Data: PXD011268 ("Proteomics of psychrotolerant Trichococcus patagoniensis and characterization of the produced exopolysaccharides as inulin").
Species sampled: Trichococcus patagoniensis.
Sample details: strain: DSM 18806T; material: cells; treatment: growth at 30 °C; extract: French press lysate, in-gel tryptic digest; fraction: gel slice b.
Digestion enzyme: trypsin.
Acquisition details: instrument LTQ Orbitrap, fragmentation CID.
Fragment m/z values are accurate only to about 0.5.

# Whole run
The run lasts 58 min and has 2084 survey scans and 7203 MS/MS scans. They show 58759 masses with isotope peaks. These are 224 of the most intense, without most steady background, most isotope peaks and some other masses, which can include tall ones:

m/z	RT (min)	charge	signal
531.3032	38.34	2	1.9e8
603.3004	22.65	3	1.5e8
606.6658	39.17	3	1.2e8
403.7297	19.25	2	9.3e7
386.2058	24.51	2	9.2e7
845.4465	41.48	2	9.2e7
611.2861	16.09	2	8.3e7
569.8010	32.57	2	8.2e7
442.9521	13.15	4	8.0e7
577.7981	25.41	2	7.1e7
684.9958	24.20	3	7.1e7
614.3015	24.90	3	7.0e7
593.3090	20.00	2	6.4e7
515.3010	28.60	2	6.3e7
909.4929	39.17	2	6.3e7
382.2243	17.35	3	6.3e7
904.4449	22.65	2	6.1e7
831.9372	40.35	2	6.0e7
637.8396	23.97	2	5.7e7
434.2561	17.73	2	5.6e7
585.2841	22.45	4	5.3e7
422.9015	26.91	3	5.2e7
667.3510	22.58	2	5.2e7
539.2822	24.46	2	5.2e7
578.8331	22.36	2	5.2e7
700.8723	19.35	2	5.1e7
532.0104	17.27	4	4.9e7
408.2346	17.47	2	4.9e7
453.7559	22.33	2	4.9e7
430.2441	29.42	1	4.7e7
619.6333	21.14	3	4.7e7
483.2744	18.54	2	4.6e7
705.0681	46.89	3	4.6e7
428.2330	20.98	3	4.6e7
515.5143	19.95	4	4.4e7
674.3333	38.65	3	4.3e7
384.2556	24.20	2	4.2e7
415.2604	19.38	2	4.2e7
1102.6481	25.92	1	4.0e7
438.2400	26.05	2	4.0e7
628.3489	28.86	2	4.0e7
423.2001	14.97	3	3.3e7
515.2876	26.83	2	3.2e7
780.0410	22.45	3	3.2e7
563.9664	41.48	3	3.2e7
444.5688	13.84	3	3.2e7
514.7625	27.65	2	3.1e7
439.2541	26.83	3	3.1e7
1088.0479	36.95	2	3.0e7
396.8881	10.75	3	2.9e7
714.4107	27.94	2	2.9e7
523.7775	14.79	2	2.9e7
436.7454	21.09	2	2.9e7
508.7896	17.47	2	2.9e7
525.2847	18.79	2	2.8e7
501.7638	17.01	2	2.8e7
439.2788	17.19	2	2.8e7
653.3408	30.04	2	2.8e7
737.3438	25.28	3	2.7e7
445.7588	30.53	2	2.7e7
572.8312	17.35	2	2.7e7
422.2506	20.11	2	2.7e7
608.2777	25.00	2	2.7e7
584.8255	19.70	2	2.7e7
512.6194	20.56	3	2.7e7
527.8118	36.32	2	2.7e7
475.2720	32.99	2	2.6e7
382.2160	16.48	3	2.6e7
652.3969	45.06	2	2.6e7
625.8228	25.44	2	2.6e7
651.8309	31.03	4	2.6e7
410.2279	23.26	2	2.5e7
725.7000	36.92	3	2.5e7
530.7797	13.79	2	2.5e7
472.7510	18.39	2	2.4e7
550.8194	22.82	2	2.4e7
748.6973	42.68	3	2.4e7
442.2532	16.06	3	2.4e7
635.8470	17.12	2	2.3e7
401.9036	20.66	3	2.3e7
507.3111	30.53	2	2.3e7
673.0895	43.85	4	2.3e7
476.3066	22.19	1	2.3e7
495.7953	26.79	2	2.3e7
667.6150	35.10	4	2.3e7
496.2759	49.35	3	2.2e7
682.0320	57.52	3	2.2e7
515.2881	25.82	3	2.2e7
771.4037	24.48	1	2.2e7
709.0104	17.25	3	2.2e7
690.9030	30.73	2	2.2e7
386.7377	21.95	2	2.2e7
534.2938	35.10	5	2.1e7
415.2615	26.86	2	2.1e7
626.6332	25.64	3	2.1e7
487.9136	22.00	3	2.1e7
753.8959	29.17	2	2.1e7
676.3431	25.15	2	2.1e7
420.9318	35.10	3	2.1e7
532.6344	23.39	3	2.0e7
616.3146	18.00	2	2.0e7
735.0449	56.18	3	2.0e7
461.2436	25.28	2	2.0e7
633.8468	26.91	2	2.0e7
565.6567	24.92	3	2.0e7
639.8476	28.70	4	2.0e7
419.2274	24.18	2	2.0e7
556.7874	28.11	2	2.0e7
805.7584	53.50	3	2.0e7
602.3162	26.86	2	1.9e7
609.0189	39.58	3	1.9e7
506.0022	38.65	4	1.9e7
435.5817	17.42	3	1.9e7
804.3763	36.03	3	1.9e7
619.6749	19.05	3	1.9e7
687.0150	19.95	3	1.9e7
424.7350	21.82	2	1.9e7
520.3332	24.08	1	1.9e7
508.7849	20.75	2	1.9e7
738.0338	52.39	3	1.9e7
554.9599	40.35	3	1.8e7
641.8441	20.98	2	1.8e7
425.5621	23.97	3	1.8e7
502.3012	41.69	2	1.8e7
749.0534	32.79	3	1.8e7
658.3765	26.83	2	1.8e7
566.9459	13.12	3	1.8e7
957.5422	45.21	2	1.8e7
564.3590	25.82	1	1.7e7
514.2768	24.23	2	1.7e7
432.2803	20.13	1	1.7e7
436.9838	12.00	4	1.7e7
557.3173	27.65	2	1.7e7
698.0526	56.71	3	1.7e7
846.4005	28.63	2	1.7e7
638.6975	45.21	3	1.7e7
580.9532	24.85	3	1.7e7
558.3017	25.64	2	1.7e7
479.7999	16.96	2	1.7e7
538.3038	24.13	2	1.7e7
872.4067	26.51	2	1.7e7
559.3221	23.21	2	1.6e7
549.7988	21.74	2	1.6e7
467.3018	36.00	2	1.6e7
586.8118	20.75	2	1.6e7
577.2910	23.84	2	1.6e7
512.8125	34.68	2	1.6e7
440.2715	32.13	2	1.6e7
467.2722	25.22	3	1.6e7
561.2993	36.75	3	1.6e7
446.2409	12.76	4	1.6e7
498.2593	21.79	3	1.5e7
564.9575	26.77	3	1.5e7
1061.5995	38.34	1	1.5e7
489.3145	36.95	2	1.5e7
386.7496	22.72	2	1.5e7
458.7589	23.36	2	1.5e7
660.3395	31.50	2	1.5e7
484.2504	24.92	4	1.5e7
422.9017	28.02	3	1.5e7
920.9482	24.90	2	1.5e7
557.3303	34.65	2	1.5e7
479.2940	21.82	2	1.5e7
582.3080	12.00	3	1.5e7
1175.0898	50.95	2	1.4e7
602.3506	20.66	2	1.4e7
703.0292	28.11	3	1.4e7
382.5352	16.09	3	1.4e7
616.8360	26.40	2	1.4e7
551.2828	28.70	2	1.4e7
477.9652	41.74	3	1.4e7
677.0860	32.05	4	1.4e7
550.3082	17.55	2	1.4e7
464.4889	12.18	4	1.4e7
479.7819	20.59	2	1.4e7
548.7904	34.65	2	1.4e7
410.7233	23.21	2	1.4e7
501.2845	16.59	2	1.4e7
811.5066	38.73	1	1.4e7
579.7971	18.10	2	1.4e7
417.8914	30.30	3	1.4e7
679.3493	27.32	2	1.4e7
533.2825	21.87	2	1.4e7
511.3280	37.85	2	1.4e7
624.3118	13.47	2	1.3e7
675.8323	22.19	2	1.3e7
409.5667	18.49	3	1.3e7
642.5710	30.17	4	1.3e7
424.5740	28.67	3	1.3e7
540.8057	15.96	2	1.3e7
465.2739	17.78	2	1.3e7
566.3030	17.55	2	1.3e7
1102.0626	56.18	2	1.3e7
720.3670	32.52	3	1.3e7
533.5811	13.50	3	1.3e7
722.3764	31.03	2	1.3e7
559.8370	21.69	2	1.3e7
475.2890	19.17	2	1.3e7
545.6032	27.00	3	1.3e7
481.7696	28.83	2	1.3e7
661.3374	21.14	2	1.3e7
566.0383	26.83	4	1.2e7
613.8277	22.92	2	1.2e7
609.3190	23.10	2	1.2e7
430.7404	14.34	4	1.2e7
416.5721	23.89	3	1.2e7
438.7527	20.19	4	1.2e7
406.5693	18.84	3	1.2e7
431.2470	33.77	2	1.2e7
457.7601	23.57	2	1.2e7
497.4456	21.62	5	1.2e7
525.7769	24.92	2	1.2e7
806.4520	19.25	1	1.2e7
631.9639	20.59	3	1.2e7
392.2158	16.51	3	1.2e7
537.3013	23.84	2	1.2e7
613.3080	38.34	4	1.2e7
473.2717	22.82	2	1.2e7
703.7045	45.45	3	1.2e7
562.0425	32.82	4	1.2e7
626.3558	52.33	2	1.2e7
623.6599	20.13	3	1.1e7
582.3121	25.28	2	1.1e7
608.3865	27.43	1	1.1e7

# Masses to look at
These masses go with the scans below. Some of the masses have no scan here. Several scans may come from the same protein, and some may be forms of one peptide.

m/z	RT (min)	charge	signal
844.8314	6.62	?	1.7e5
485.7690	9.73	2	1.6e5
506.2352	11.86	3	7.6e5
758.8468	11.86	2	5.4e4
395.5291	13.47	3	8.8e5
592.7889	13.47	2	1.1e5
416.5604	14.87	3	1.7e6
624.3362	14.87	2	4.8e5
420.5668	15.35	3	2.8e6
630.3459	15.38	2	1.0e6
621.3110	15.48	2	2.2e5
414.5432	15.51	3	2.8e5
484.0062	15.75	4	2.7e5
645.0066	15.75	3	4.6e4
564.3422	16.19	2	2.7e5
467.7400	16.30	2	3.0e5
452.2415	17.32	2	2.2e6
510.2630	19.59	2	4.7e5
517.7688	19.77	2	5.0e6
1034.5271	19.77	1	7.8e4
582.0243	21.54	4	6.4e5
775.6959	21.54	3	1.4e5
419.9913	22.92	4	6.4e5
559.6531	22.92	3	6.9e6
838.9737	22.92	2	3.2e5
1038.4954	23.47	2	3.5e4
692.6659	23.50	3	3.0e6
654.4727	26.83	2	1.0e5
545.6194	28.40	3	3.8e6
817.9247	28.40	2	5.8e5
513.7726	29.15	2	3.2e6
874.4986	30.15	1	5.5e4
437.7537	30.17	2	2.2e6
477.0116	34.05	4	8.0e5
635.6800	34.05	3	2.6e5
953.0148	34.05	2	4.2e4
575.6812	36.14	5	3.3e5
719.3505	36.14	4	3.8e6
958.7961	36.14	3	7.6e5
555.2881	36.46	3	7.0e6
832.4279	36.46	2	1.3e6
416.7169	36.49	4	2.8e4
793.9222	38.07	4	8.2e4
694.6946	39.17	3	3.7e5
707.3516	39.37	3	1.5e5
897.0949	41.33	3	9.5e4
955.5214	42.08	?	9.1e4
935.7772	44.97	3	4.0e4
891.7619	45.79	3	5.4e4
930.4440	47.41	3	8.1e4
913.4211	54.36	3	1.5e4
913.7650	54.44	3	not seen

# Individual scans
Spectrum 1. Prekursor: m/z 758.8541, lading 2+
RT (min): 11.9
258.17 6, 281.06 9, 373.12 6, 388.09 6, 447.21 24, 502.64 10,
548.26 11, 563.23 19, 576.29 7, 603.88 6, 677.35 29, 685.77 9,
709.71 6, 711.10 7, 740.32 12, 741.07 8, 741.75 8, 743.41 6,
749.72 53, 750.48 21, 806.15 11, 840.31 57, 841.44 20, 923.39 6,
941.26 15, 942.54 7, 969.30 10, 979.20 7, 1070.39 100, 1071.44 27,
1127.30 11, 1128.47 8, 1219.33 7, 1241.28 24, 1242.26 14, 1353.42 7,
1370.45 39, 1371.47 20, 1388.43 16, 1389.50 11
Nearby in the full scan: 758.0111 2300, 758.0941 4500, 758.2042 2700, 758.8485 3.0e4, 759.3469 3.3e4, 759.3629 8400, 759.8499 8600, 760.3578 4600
Peak identities:
447.21  y4
576.29  y5 +E
806.15  y7 +ET
969.30  y8 +Y
563.23  y9++ +R
548.26  b4
711.10  b5 +Y
840.31  b6 +E
941.26  b7 +T
1070.39  b8 +E
1127.30  b9 +G
1241.28  b10 +N
1370.45  b11 +E
685.77  b11++
258.17  y2-H2O
373.12  y3-NH3
923.39  b7-H2O
677.35  y6 or y11++
749.72  p-H2O++
841.44  b6 M+1
1071.44  b8 M+1
1128.47  b9 M+1
1242.26  b10 M+1
1371.47  b11 M+1
Peptide matches:
- YVERYETEGNEK, confident, 99%

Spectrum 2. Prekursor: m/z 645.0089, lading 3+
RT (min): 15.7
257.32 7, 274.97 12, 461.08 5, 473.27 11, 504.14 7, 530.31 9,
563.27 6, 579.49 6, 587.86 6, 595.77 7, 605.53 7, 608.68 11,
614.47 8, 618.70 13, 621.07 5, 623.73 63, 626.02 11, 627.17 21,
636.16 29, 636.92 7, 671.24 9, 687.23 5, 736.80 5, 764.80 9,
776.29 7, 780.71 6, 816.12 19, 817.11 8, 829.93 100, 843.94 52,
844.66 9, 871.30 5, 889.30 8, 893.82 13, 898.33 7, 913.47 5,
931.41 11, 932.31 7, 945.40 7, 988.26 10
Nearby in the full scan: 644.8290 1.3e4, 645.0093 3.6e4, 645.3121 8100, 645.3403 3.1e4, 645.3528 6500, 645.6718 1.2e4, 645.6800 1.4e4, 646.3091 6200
Peak identities:
274.97  y2 +QK
461.08  y4 +AD
816.12  y7 +KQV
945.40  y8 +E
473.27  y8++
579.49  y10++ +LV
764.80  y13++ +NKE
843.94  y15++ +SA
776.29  b7
889.30  b8 +L
988.26  b9 +V
623.73  b11++ +EK
687.23  b12++ +Q
736.80  b13++ +V
829.93  b15++ +AD
671.24  y6-NH3
871.30  b8-H2O
893.82  b16++ or y16++
817.11  y7 M+1
Peptide matches:
- M(ox)VSANKELVEKQVADQK, confident, 99%

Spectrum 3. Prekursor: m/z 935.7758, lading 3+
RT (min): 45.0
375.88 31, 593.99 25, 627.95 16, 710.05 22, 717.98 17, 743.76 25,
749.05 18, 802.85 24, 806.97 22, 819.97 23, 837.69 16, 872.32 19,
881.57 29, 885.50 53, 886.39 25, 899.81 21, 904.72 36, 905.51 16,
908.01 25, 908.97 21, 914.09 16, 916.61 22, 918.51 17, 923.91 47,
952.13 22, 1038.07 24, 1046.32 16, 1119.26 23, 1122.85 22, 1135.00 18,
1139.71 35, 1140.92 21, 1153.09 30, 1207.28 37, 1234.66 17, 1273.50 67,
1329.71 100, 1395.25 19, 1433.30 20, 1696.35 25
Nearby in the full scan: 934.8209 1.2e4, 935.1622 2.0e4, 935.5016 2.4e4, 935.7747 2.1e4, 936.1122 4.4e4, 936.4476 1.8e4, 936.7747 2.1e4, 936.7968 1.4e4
Peak identities:
1329.71  y23++
1234.66  b10
717.98  b12++ +EA
1273.50  b22++ or y22++
Peptide matches:
- M(ox)LDPEFWNNAEAAQEVINQSNQLK, possible, 60%
- anything else, possible, 40%

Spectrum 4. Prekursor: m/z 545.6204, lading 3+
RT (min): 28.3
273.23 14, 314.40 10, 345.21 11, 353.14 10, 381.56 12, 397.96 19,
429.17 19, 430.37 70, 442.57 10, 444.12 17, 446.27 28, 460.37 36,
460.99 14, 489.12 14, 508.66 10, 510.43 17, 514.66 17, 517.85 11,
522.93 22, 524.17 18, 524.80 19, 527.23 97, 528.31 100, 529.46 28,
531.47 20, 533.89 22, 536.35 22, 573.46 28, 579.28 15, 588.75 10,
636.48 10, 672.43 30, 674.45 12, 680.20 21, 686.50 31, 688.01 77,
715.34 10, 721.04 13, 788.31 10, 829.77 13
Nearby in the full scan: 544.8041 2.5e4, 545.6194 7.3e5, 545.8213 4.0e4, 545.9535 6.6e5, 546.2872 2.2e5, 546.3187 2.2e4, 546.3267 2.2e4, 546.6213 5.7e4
Peak identities:
345.21  y3 +AVR
460.37  y4 +D
573.46  y5 +L
686.50  y6 +L
688.01  y12++
381.56  b6++
588.75  b10++
672.43  b12-H2O++
Peptide matches:
- M(ox)LNEEKTSLLDAVR, probable, 90%

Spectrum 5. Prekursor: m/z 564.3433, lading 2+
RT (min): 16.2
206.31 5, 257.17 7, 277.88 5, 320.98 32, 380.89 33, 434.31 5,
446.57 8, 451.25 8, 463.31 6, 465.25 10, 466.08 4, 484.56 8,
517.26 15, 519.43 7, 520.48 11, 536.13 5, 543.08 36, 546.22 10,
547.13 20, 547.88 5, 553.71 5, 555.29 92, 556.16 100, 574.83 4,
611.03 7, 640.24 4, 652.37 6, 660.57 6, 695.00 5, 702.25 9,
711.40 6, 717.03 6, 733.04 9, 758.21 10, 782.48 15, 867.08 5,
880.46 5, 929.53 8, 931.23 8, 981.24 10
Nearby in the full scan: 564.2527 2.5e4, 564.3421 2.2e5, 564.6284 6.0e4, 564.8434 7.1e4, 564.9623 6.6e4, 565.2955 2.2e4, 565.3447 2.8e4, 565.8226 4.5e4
Peak identities: nothing assigned
Peptide matches: none found

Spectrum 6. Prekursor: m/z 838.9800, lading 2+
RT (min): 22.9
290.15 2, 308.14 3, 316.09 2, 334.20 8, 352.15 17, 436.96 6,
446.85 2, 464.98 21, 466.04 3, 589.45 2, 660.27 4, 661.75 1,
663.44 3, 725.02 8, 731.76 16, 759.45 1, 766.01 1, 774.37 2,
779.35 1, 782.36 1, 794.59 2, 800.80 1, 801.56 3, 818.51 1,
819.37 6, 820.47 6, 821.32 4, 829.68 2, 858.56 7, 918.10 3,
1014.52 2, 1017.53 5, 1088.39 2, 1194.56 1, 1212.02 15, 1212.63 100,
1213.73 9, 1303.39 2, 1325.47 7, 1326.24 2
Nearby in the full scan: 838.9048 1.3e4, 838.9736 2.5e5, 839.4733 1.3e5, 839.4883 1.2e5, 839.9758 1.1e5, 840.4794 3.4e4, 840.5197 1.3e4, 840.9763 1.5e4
Peak identities:
660.27  y6
858.56  y8 +VV
1212.63  y12
731.76  y14++ +HI
352.15  b3 +ITH
464.98  b4 +I
819.37  b8
1017.53  b10 +VV
334.20  b3-H2O
801.56  b8-H2O
466.04  b4 M+1
1213.73  y12 M+1
Peptide matches:
- ITHIPTGVVVASQAQR, confident, 99%

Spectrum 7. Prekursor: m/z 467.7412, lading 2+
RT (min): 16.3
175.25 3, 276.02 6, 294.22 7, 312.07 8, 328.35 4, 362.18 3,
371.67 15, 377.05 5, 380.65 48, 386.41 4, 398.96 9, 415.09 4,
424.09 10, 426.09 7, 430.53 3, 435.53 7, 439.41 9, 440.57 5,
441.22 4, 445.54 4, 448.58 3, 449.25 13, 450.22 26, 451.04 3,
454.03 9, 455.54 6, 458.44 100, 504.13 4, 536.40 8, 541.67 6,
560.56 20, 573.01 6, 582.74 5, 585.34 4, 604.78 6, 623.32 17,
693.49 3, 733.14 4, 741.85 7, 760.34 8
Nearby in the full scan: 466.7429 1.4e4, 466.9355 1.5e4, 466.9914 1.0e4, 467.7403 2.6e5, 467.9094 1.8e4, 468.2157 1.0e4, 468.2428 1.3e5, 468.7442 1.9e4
Peak identities:
536.40  y4
623.32  y5 +S
424.09  y7++ +SH
312.07  b3 +SSH
294.22  b3-H2O
371.67  y6-H2O++ or b7-H2O++
380.65  y6++ or b7++
458.44  p-H2O++
Peptide matches:
- SSHSFTIR, confident, 99%

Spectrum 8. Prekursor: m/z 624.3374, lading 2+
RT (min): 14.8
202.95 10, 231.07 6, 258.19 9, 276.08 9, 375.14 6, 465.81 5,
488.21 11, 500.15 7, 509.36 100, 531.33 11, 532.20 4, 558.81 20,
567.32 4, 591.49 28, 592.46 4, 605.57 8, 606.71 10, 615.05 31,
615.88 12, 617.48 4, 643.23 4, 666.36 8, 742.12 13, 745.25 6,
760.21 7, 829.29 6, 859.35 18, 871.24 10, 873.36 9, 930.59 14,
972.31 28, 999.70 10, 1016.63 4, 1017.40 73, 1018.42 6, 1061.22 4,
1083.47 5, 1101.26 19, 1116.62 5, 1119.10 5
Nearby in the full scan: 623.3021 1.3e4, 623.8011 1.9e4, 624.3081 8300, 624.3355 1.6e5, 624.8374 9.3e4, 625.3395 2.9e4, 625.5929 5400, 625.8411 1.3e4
Peak identities:
276.08  y2 +EK
375.14  y3 +V
488.21  y4 +L
745.25  y6 +KE
859.35  y7 +N
930.59  y8 +A
465.81  y8++
1017.40  y9 +S
509.36  y9++
1116.62  y10 +V
558.81  y10++
231.07  b2 +MV
760.21  b7
873.36  b8 +L
972.31  b9 +V
500.15  y9-H2O++
1083.47  b10-H2O
202.95  a2
615.05  p-H2O++
1018.42  y9 M+1
Peptide matches:
- MVSANKELVEK, confident, 99%

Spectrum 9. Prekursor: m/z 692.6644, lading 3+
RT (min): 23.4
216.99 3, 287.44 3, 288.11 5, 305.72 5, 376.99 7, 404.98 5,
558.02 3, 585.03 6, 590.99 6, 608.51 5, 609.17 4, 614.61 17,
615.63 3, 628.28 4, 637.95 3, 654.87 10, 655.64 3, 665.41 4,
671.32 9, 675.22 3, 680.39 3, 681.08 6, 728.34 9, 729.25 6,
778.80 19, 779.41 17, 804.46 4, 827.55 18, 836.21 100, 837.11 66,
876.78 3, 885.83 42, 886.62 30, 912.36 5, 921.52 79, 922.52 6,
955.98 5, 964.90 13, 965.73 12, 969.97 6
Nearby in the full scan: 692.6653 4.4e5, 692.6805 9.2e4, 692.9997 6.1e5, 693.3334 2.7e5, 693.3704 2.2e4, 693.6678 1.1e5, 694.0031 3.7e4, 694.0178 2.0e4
Peak identities:
654.87  y11++
728.34  y12++ +M(ox)
778.80  y13++ +T
836.21  y14++ +D
885.83  y15++ +V
921.52  y16++ +A
614.61  y16+++
964.90  y17++ +S
827.55  y14-H2O++
288.11  b3-H2O
Peptide matches:
- FSAVDTM(ox)GENTSVYINRR, probable, 90%

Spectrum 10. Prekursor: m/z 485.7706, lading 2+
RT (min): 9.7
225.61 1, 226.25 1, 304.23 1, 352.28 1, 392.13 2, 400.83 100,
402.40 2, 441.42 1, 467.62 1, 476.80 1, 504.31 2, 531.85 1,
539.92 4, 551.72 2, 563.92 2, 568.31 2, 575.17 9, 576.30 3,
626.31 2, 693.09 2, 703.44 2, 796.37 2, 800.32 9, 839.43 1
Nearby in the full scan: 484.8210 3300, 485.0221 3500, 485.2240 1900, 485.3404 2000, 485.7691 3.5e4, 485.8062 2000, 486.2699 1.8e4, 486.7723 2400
Peak identities:
504.31  y4
575.17  y5 +A
800.32  y7 +PK
400.83  y7++
568.31  a6
576.30  y5 M+1
Peptide matches:
- GIPKAEAER, confident, 99%

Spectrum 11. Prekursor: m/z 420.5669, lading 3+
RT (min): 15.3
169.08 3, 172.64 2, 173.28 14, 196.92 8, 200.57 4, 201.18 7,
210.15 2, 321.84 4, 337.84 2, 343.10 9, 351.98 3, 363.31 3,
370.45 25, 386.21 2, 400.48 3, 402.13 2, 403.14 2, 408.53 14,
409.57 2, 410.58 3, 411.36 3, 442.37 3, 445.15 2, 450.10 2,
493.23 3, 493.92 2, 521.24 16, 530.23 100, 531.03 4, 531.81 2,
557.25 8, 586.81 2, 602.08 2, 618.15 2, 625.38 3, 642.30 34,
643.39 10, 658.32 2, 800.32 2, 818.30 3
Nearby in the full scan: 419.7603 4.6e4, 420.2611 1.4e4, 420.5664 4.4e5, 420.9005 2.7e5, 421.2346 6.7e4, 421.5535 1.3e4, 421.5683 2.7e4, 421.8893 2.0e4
Peak identities:
343.10  y3 +PVK
442.37  y4 +V
557.25  y5 +D
658.32  y6 +T
530.23  y10++
201.18  b2 +SL
602.08  b6
818.30  b8 +TD
521.24  y10-H2O++
Peptide matches:
- SLSKDATDVPVK, confident, 99%

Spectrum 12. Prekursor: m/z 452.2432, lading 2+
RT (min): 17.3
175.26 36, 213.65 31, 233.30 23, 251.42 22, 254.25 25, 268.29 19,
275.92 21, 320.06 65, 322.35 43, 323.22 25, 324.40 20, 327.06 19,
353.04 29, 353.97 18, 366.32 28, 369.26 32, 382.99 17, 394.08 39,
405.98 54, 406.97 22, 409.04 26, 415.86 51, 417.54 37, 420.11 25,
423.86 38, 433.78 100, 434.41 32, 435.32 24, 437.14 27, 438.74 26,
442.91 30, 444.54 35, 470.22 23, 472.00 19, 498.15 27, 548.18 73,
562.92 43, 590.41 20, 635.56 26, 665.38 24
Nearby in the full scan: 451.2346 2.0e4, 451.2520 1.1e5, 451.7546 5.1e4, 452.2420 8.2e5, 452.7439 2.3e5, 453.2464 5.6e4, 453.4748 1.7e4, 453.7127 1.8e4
Peak identities: nothing assigned
Peptide matches: none found

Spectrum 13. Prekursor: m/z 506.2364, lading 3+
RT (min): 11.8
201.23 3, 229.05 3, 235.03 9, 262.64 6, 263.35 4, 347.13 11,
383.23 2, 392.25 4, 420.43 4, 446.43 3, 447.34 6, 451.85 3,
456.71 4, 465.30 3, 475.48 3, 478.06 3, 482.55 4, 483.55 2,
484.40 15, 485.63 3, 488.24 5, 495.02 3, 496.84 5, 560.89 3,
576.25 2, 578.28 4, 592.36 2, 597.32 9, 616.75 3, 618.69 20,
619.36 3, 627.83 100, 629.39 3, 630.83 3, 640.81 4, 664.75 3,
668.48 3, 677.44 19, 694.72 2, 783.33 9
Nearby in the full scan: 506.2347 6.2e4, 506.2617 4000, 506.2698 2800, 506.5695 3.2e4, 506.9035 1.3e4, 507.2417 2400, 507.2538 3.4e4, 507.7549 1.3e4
Peak identities:
447.34  y4
627.83  y10++
263.35  b2 +YV
392.25  b3 +E
677.44  y6 or y11++
Peptide matches:
- YVERYETEGNEK, confident, 99%

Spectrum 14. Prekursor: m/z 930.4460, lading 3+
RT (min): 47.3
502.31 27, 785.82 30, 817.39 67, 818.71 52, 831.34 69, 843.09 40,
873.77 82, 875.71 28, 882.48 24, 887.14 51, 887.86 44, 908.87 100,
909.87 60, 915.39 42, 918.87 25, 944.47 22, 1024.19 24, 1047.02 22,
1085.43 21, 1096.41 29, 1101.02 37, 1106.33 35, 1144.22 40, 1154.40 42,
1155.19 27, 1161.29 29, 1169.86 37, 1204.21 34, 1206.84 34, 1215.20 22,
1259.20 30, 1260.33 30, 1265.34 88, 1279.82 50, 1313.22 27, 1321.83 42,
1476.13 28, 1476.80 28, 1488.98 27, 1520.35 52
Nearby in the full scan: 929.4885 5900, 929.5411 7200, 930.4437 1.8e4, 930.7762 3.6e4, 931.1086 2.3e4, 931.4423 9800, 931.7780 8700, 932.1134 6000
Peak identities:
502.31  y4
831.34  y7 +NQS
944.47  y8 +I
873.77  b15++
1101.02  b19++
1265.34  b22++ +SNQ
1313.22  b23-H2O++
Peptide matches:
- MLDPEFWNNAEAAQEVINQSNQLK, possible, 60%
- anything else, possible, 40%

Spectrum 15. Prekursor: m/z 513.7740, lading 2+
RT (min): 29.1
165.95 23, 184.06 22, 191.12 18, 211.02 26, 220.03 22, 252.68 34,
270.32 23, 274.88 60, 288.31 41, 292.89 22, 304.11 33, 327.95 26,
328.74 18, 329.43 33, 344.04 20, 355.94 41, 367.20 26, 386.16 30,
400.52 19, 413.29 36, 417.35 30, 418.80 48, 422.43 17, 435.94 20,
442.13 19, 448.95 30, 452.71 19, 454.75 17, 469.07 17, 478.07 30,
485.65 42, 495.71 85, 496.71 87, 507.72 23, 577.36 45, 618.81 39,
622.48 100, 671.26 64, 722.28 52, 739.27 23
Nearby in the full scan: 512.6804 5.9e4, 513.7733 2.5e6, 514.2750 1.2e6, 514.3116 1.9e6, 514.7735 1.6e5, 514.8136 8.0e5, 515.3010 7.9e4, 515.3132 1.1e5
Peak identities:
288.31  y2 +LR
671.26  y5 +YGY
355.94  b4
739.27  b7 +YGY
Peptide matches:
- GLNAYGYLR, likely, 80%
- anything else, unlikely, 20%

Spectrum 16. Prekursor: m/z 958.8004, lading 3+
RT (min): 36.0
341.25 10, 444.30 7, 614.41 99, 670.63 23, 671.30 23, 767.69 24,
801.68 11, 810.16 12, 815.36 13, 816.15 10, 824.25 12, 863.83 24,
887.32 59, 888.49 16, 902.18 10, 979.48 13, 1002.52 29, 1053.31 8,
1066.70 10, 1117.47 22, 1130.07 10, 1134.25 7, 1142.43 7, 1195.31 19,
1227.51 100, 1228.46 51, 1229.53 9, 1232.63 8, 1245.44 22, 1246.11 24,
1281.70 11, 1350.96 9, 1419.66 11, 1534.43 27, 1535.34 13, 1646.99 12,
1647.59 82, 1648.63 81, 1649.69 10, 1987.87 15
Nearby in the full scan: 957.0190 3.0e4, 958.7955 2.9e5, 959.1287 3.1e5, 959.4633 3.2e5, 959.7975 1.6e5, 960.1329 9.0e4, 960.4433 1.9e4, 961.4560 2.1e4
Peak identities:
887.32  y7
444.30  y7++
1002.52  y8 +D
1227.51  y10 +PQ
614.41  y10++
670.63  y11++ +I
810.16  y13++ +YD
1066.70  y17++
1117.47  y18++ +T
1195.31  y20++ +GV
1245.44  y21++ +T
902.18  y23+++ +DV
979.48  b10
1419.66  b13 +YNY
767.69  b14++ +D
1647.59  b15 +I
824.25  b15++
1987.87  b18 +PQD
1232.63  b22++
1350.96  b24++ +VH
815.36  b15-H2O++
863.83  b16-H2O++ or y22+++
888.49  y7 M+1
1228.46  y10 M+1
1648.63  b15 M+1
Peptide matches:
- GLDVTGVTHVYNYDIPQDPESYVHR, confident, 99%

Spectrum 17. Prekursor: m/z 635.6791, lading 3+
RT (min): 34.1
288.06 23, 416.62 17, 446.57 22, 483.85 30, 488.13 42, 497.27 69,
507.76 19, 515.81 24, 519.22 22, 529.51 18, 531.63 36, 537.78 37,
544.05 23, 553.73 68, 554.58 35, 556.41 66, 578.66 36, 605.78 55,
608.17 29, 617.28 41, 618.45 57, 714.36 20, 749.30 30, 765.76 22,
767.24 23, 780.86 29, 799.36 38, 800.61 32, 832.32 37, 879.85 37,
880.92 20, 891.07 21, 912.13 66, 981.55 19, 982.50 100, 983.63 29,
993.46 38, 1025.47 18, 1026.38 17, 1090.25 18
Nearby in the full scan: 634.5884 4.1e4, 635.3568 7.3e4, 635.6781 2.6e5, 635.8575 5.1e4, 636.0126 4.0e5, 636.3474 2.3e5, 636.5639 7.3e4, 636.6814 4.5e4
Peak identities:
556.41  y4
799.36  y6 +DQ
912.13  y7 +I
1025.47  y8 +L
605.78  y10++ +AN
531.63  y14+++
832.32  y15++ +A
608.17  b6
993.46  b10
497.27  b10++
553.73  b11++ +I
879.85  b16++
519.22  b5-H2O
Peptide matches:
- IKASHASANLIDQYFVK, confident, 99%

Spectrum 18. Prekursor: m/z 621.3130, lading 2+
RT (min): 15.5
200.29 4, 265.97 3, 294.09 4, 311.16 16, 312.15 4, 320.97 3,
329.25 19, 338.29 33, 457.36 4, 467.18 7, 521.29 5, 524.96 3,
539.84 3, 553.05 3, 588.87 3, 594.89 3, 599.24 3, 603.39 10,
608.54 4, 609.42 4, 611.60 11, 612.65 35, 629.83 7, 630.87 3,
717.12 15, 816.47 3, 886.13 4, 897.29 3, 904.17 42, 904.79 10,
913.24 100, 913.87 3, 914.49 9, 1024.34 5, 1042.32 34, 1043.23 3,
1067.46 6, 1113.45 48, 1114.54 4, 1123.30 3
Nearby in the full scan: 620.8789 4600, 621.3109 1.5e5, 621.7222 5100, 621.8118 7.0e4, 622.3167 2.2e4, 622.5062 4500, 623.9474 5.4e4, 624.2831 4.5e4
Peak identities:
338.29  y2 +YR
467.18  y3 +E
717.12  y5 +SY
816.47  y6 +V
913.24  y7 +P
457.36  y7++
1042.32  y8 +E
1113.45  y9 +A
200.29  b2 +KA
329.25  b3 +E
904.17  b8
1067.46  b9 +Y
320.97  y2-NH3
1024.34  y8-H2O
311.16  b3-H2O
612.65  p-H2O++
1043.23  y8 M+1
1114.54  y9 M+1
Peptide matches:
- KAEPVSYEYR, confident, 99%

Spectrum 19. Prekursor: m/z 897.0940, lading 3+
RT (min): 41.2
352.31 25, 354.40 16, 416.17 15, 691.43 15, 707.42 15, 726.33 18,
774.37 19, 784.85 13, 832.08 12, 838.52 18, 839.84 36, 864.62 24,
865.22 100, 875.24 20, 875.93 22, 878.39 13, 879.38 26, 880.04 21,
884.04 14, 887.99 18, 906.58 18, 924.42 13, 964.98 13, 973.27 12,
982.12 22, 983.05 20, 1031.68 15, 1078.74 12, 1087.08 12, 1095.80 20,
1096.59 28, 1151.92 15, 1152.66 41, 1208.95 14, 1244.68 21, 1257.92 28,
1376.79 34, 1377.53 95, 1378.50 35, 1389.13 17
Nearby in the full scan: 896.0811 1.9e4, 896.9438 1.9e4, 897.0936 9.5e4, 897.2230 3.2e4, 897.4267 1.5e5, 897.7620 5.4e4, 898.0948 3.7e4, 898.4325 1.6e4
Peak identities:
726.33  y6
906.58  y17++
1031.68  y19++ +IH
1095.80  y20++ +E
1152.66  y21++ +L
1208.95  y22++ +I
1244.68  y23++ +A
878.39  b8
832.08  b17++
1257.92  b24++
784.85  y14-H2O++
1087.08  y20-H2O++
Peptide matches:
- SNAILEIHPGAGGTESQDWGSM(ox)LFR, probable, 90%

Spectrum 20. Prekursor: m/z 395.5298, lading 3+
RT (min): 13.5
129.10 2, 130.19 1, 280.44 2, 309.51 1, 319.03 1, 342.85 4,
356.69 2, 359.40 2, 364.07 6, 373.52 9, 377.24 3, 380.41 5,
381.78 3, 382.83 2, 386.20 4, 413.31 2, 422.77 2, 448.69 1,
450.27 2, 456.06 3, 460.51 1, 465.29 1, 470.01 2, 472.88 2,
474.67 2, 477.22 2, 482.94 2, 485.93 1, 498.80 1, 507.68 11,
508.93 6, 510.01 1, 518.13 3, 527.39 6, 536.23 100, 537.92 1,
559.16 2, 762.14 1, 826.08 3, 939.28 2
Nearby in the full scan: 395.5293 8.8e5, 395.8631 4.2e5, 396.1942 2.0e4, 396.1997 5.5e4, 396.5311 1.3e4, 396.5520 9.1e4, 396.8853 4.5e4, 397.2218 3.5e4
Peak identities:
381.78  y6++
450.27  y7++ +H
507.68  y8++ +D
536.23  y9++ +G
356.69  b6++
826.08  b7 +N
470.01  b8++ +I
456.06  y4-NH3
373.52  y6-NH3++
Peptide matches:
- IGDHC(cam)ENIVK, confident, 99%

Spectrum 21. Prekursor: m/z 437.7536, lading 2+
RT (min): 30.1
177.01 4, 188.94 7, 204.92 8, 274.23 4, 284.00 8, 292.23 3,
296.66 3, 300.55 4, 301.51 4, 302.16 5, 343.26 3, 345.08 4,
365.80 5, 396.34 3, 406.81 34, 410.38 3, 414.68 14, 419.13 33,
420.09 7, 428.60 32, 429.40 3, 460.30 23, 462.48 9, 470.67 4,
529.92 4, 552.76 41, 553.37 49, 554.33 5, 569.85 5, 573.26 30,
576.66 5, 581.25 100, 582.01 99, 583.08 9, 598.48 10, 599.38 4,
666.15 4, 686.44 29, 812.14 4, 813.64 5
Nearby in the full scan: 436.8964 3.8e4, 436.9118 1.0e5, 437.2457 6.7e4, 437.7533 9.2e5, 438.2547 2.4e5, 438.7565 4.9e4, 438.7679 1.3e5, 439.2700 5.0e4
Compared with scan 4, this peptide measures about 760.35 Da lighter. Recurring here: that scan's y3, y4, y5 and y6.
Peak identities:
345.08  y3 +AVR
460.30  y4 +D
573.26  y5 +L
686.44  y6 +L
188.94  b2 +TS
302.16  b3 +L
284.00  b3-H2O
428.60  p-H2O++
Peptide matches:
- TSLLDAVR, confident, 99%

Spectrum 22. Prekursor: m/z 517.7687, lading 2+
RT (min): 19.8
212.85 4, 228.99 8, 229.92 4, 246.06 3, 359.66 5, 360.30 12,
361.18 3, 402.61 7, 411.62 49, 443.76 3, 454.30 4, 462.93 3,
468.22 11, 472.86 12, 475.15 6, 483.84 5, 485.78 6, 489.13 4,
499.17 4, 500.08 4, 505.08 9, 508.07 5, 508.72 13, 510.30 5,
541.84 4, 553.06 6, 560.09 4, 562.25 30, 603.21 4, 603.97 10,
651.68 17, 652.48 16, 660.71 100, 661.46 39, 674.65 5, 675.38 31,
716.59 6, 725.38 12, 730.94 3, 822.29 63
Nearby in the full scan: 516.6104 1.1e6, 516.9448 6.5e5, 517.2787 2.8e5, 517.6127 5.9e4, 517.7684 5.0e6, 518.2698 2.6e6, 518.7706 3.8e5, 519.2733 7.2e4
Peak identities:
246.06  y2 +AR
475.15  y4 +DN
562.25  y5 +S
675.38  y6 +L
822.29  y7 +M(ox)
411.62  y7++
468.22  y8++ +L
228.99  y2-NH3 or y4-H2O++
360.30  y3 or b3
508.72  p-H2O++
Peptide matches:
- VLM(ox)LSDNAR, confident, 99%

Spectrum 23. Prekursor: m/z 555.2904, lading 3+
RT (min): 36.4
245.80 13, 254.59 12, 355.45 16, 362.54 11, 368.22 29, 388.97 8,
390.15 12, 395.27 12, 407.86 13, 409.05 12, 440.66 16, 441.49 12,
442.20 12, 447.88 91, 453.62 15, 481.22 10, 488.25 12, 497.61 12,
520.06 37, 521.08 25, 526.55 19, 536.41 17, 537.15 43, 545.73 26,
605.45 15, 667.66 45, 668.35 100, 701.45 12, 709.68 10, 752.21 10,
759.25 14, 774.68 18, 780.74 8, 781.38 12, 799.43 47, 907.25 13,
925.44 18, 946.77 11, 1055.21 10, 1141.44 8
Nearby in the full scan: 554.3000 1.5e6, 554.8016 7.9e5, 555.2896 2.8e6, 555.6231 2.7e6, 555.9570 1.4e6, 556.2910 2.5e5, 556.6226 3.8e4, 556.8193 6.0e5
Against scan 17, this peptide measures about 241.17 Da lighter. Shared peaks include scan 17's y6. Moved by the same mass, divided by the ion's charge: scan 17's b10 to 752.21 (b8 here), b16++ to 759.25 (b14++ here).
Peak identities:
799.43  y6
752.21  b8
709.68  b13++
759.25  b14++ +V
781.38  y6-H2O
447.88  y7-H2O++
545.73  b11-H2O++
Peptide matches:
- ASHASANLIDQYFVK, probable, 85%
- anything else, unlikely, 15%

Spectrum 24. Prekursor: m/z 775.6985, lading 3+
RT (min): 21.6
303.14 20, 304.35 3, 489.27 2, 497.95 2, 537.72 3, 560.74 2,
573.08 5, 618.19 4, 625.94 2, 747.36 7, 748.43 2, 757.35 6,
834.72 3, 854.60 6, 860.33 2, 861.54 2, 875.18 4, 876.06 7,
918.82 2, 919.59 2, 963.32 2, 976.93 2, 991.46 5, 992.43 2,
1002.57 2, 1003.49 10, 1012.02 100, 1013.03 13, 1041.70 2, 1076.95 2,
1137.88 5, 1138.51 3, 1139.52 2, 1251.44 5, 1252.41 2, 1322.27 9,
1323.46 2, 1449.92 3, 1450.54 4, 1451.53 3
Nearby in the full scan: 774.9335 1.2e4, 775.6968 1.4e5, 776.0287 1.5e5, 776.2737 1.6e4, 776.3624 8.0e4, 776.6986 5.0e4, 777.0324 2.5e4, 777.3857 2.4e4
Peak identities:
303.14  y2 +QR
489.27  y4 +AD
618.19  y5 +E
747.36  y6 +E
875.18  y7 +K
1003.49  y8 +Q
537.72  y9++ +A
876.06  y14++
1041.70  y17++ +ESD
1076.95  y18++ +A
860.33  b8
991.46  b9 +M
1138.51  b10 +F
1251.44  b11 +L
1322.27  b12 +A
1450.54  b13 +Q
854.60  b15++ +KE
918.82  b16++ +E
1012.02  b18++ +AD
560.74  b10-H2O++
748.43  y6 M+1
992.43  b9 M+1
1139.52  b10 M+1
1252.41  b11 M+1
1323.46  b12 M+1
1451.53  b13 M+1
Peptide matches:
- ATAESDREMFLAQKEEADQR, confident, 99%

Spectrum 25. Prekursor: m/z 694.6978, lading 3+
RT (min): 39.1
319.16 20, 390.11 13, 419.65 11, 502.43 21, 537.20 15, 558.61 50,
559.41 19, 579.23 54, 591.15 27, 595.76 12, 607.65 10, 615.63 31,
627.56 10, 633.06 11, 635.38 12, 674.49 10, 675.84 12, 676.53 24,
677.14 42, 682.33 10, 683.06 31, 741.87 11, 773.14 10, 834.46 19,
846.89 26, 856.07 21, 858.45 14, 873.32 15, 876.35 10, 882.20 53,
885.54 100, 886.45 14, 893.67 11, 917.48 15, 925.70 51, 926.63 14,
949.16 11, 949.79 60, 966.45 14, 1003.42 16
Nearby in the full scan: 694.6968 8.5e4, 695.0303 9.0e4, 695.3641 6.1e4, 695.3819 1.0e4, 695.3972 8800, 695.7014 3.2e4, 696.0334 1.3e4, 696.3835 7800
Peak identities:
319.16  y3 +SGR
390.11  y4 +A
537.20  y5 +F
966.45  y9
1003.42  b9
502.43  b9++
558.61  b10++ +L
615.63  b11++ +N
846.89  b15++
882.20  b16++ +A
925.70  b17++ +S
635.38  b12-H2O++
Peptide matches:
- KIM(ox)AVPTVFLNGEEFASGR, confident, 99%

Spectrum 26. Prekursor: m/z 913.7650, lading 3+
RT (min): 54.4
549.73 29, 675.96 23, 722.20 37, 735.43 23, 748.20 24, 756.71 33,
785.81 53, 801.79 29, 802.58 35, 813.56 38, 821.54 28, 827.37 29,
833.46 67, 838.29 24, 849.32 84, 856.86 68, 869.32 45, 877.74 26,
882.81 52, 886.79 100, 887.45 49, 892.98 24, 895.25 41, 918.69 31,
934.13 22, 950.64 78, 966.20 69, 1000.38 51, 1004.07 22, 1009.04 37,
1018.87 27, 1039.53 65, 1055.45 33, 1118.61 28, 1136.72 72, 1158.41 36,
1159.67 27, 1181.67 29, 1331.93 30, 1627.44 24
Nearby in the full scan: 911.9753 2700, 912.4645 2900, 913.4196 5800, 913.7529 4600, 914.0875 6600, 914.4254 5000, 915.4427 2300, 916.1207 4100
Peak identities:
722.20  y6
869.32  y7 +F
1055.45  y9 +DA
801.79  y14++
886.79  y16++ +AV
950.64  y17++ +Q
1000.38  y18++ +V
1136.72  y21++ +TGN
838.29  b8
966.20  b9 +Q
785.81  b15++
1009.04  b19++
1158.41  b22++ +IDA
877.74  y16-H2O++
833.46  b16-H2O++
Peptide matches:
- SSYETGNVQAVM(ox)DGDLDAFIDAYLK picked at isotope +1, probable, 90%

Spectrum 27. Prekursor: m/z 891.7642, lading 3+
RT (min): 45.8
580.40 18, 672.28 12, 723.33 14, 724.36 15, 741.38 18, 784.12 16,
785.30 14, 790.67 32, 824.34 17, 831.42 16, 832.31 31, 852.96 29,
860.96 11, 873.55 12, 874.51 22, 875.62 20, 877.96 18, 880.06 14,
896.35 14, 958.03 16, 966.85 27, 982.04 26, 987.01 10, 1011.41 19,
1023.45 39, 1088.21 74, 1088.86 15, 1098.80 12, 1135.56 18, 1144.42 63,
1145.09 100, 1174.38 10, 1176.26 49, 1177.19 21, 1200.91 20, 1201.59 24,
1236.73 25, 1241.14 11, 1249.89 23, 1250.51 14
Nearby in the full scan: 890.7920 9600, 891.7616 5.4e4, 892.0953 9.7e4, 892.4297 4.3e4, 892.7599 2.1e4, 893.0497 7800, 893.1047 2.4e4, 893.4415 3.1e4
Compared with scan 19, this peptide measures about 15.99 Da lighter. Recurring here: that scan's b17++. Moved by the same mass, divided by the ion's charge: that scan's y19++ to 1023.45, y20++ to 1088.21, y21++ to 1144.42, y23++ to 1236.73.
Peak identities:
896.35  y7
1011.41  y8 +D
966.85  y18++
1023.45  y19++ +I
1088.21  y20++ +E
1144.42  y21++ +L
1236.73  y23++ +AI
741.38  b7
832.31  b17++
1176.26  b23++
1250.51  b24++ +F
723.33  b7-H2O
1241.14  b24-H2O++
724.36  b15++ or b7-NH3
Peptide matches:
- SNAILEIHPGAGGTESQDWGSMLFR, confident, 99%

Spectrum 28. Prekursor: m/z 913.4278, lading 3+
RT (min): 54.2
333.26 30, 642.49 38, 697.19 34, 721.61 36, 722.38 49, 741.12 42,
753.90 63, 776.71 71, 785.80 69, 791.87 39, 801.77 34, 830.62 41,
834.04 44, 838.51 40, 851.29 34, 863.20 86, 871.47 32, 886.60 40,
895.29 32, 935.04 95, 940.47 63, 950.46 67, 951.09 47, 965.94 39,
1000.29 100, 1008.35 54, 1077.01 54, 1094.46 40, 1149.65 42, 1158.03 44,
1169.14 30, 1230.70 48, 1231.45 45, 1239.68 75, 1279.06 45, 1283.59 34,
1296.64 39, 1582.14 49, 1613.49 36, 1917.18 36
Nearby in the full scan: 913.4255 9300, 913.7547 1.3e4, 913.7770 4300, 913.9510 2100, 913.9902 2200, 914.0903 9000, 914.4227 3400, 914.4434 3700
Peak identities:
722.38  y6
940.47  y8 +AF
801.77  y14++
851.29  y15++ +V
951.09  y17++ +QA
838.51  b8
642.49  b12++
785.80  b15++ +DGD
1296.64  b24++
1149.65  b22-H2O++
1000.29  y18++ or b19-H2O++
1283.59  y11 or b12
Peptide matches:
- SSYETGNVQAVM(ox)DGDLDAFIDAYLK, probable, 90%

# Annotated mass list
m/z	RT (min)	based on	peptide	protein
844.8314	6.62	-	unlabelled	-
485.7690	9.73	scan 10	GIPKAEAER	Fe-S cluster assembly protein SufD (A0A2T5IIV9)
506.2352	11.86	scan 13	YVERYETEGNEK	Fe-S cluster assembly protein SufD (A0A2T5IIV9)
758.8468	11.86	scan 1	YVERYETEGNEK	Fe-S cluster assembly protein SufD (A0A2T5IIV9)
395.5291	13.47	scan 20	IGDHC(cam)ENIVK	Phosphate:Na+ symporter (A0A2T5IPQ2)
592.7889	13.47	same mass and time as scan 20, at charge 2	IGDHC(cam)ENIVK	Phosphate:Na+ symporter (A0A2T5IPQ2)
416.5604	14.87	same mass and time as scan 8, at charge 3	MVSANKELVEK	Peptidoglycan hydrolase CwlO-like protein (A0A2T5IPG4)
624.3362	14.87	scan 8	MVSANKELVEK	Peptidoglycan hydrolase CwlO-like protein (A0A2T5IPG4)
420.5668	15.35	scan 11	SLSKDATDVPVK	cshA
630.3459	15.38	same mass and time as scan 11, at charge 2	SLSKDATDVPVK	cshA
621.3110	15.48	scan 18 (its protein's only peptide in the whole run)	KAEPVSYEYR	Peptidoglycan/xylan/chitin deacetylase (PgdA/CDA1 family) (A0A2T5IL22) (rests on one peptide)
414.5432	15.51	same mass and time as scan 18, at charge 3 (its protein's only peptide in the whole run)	KAEPVSYEYR	Peptidoglycan/xylan/chitin deacetylase (PgdA/CDA1 family) (A0A2T5IL22) (rests on one peptide)
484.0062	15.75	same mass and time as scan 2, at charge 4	M(ox)VSANKELVEKQVADQK	Peptidoglycan hydrolase CwlO-like protein (A0A2T5IPG4)
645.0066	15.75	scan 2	M(ox)VSANKELVEKQVADQK	Peptidoglycan hydrolase CwlO-like protein (A0A2T5IPG4)
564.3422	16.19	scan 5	unlabelled	-
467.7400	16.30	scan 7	SSHSFTIR	cshA
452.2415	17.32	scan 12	unlabelled	-
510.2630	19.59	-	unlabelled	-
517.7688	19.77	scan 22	VLM(ox)LSDNAR	Fe-S cluster assembly protein SufD (A0A2T5IIV9)
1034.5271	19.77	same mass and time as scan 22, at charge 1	VLM(ox)LSDNAR	Fe-S cluster assembly protein SufD (A0A2T5IIV9)
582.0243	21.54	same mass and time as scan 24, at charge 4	ATAESDREMFLAQKEEADQR	Peptidoglycan hydrolase CwlO-like protein (A0A2T5IPG4)
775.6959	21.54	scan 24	ATAESDREMFLAQKEEADQR	Peptidoglycan hydrolase CwlO-like protein (A0A2T5IPG4)
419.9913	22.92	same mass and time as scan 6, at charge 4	ITHIPTGVVVASQAQR	prfB
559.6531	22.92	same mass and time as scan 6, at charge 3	ITHIPTGVVVASQAQR	prfB
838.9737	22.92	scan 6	ITHIPTGVVVASQAQR	prfB
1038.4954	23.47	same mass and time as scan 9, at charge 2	FSAVDTM(ox)GENTSVYINRR	Fe-S cluster assembly protein SufD (A0A2T5IIV9)
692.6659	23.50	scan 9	FSAVDTM(ox)GENTSVYINRR	Fe-S cluster assembly protein SufD (A0A2T5IIV9)
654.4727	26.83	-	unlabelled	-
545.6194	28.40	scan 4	M(ox)LNEEKTSLLDAVR	Fe-S cluster assembly protein SufD (A0A2T5IIV9)
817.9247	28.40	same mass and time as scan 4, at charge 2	M(ox)LNEEKTSLLDAVR	Fe-S cluster assembly protein SufD (A0A2T5IIV9)
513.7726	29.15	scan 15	GLNAYGYLR (uncertain)	prfB, if the peptide is right
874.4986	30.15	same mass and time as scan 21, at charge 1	TSLLDAVR	Fe-S cluster assembly protein SufD (A0A2T5IIV9)
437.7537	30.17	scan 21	TSLLDAVR	Fe-S cluster assembly protein SufD (A0A2T5IIV9)
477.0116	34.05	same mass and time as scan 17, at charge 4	IKASHASANLIDQYFVK	cshA
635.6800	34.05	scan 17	IKASHASANLIDQYFVK	cshA
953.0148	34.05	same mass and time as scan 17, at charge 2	IKASHASANLIDQYFVK	cshA
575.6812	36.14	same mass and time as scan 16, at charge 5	GLDVTGVTHVYNYDIPQDPESYVHR	cshA
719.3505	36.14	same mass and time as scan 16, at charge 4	GLDVTGVTHVYNYDIPQDPESYVHR	cshA
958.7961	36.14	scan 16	GLDVTGVTHVYNYDIPQDPESYVHR	cshA
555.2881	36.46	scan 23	ASHASANLIDQYFVK	cshA
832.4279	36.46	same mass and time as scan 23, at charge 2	ASHASANLIDQYFVK	cshA
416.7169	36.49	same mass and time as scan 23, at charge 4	ASHASANLIDQYFVK	cshA
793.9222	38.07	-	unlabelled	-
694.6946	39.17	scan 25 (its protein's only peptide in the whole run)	KIM(ox)AVPTVFLNGEEFASGR	Alkyl hydroperoxide reductase subunit F (A0A2T5IKS9) (rests on one peptide)
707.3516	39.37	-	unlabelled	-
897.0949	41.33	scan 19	SNAILEIHPGAGGTESQDWGSM(ox)LFR	prfB
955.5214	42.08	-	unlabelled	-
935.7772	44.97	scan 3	M(ox)LDPEFWNNAEAAQEVINQSNQLK (uncertain)	prfB, if the peptide is right
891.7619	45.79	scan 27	SNAILEIHPGAGGTESQDWGSMLFR	prfB
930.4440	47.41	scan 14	MLDPEFWNNAEAAQEVINQSNQLK (uncertain)	prfB, if the peptide is right
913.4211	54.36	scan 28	SSYETGNVQAVM(ox)DGDLDAFIDAYLK	prfB
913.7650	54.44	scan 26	SSYETGNVQAVM(ox)DGDLDAFIDAYLK picked at isotope +1	prfB

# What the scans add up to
- Scans 1, 4, 9, 10, 13, 21 and 22: 6 peptides of Fe-S cluster assembly protein SufD (C8U37_1127, A0A2T5IIV9). These scans cover residues 1-14, 194-205, 224-241, 343-351 and 388-396 of its 430 residues.
- Scans 2, 8 and 24: 3 peptides of Peptidoglycan hydrolase CwlO-like protein (C8U37_10364, A0A2T5IPG4). These scans cover residues 143-159 and 208-227 of its 440 residues.
- Scans 6, 19, 26, 27 and 28: 3 peptides of Peptide chain release factor 2 (prfB, A0A2T5IMI8). These scans cover residues 122-146, 260-275 and 336-360 of its 368 residues. Scans 3, 14 and 15 may belong here too.
- Scans 7, 11, 16, 17 and 23: 5 peptides of DEAD-box ATP-dependent RNA helicase CshA (cshA, A0A2T5IF61). These scans cover residues 204-220, 302-326, 420-431 and 513-520 of its 524 residues.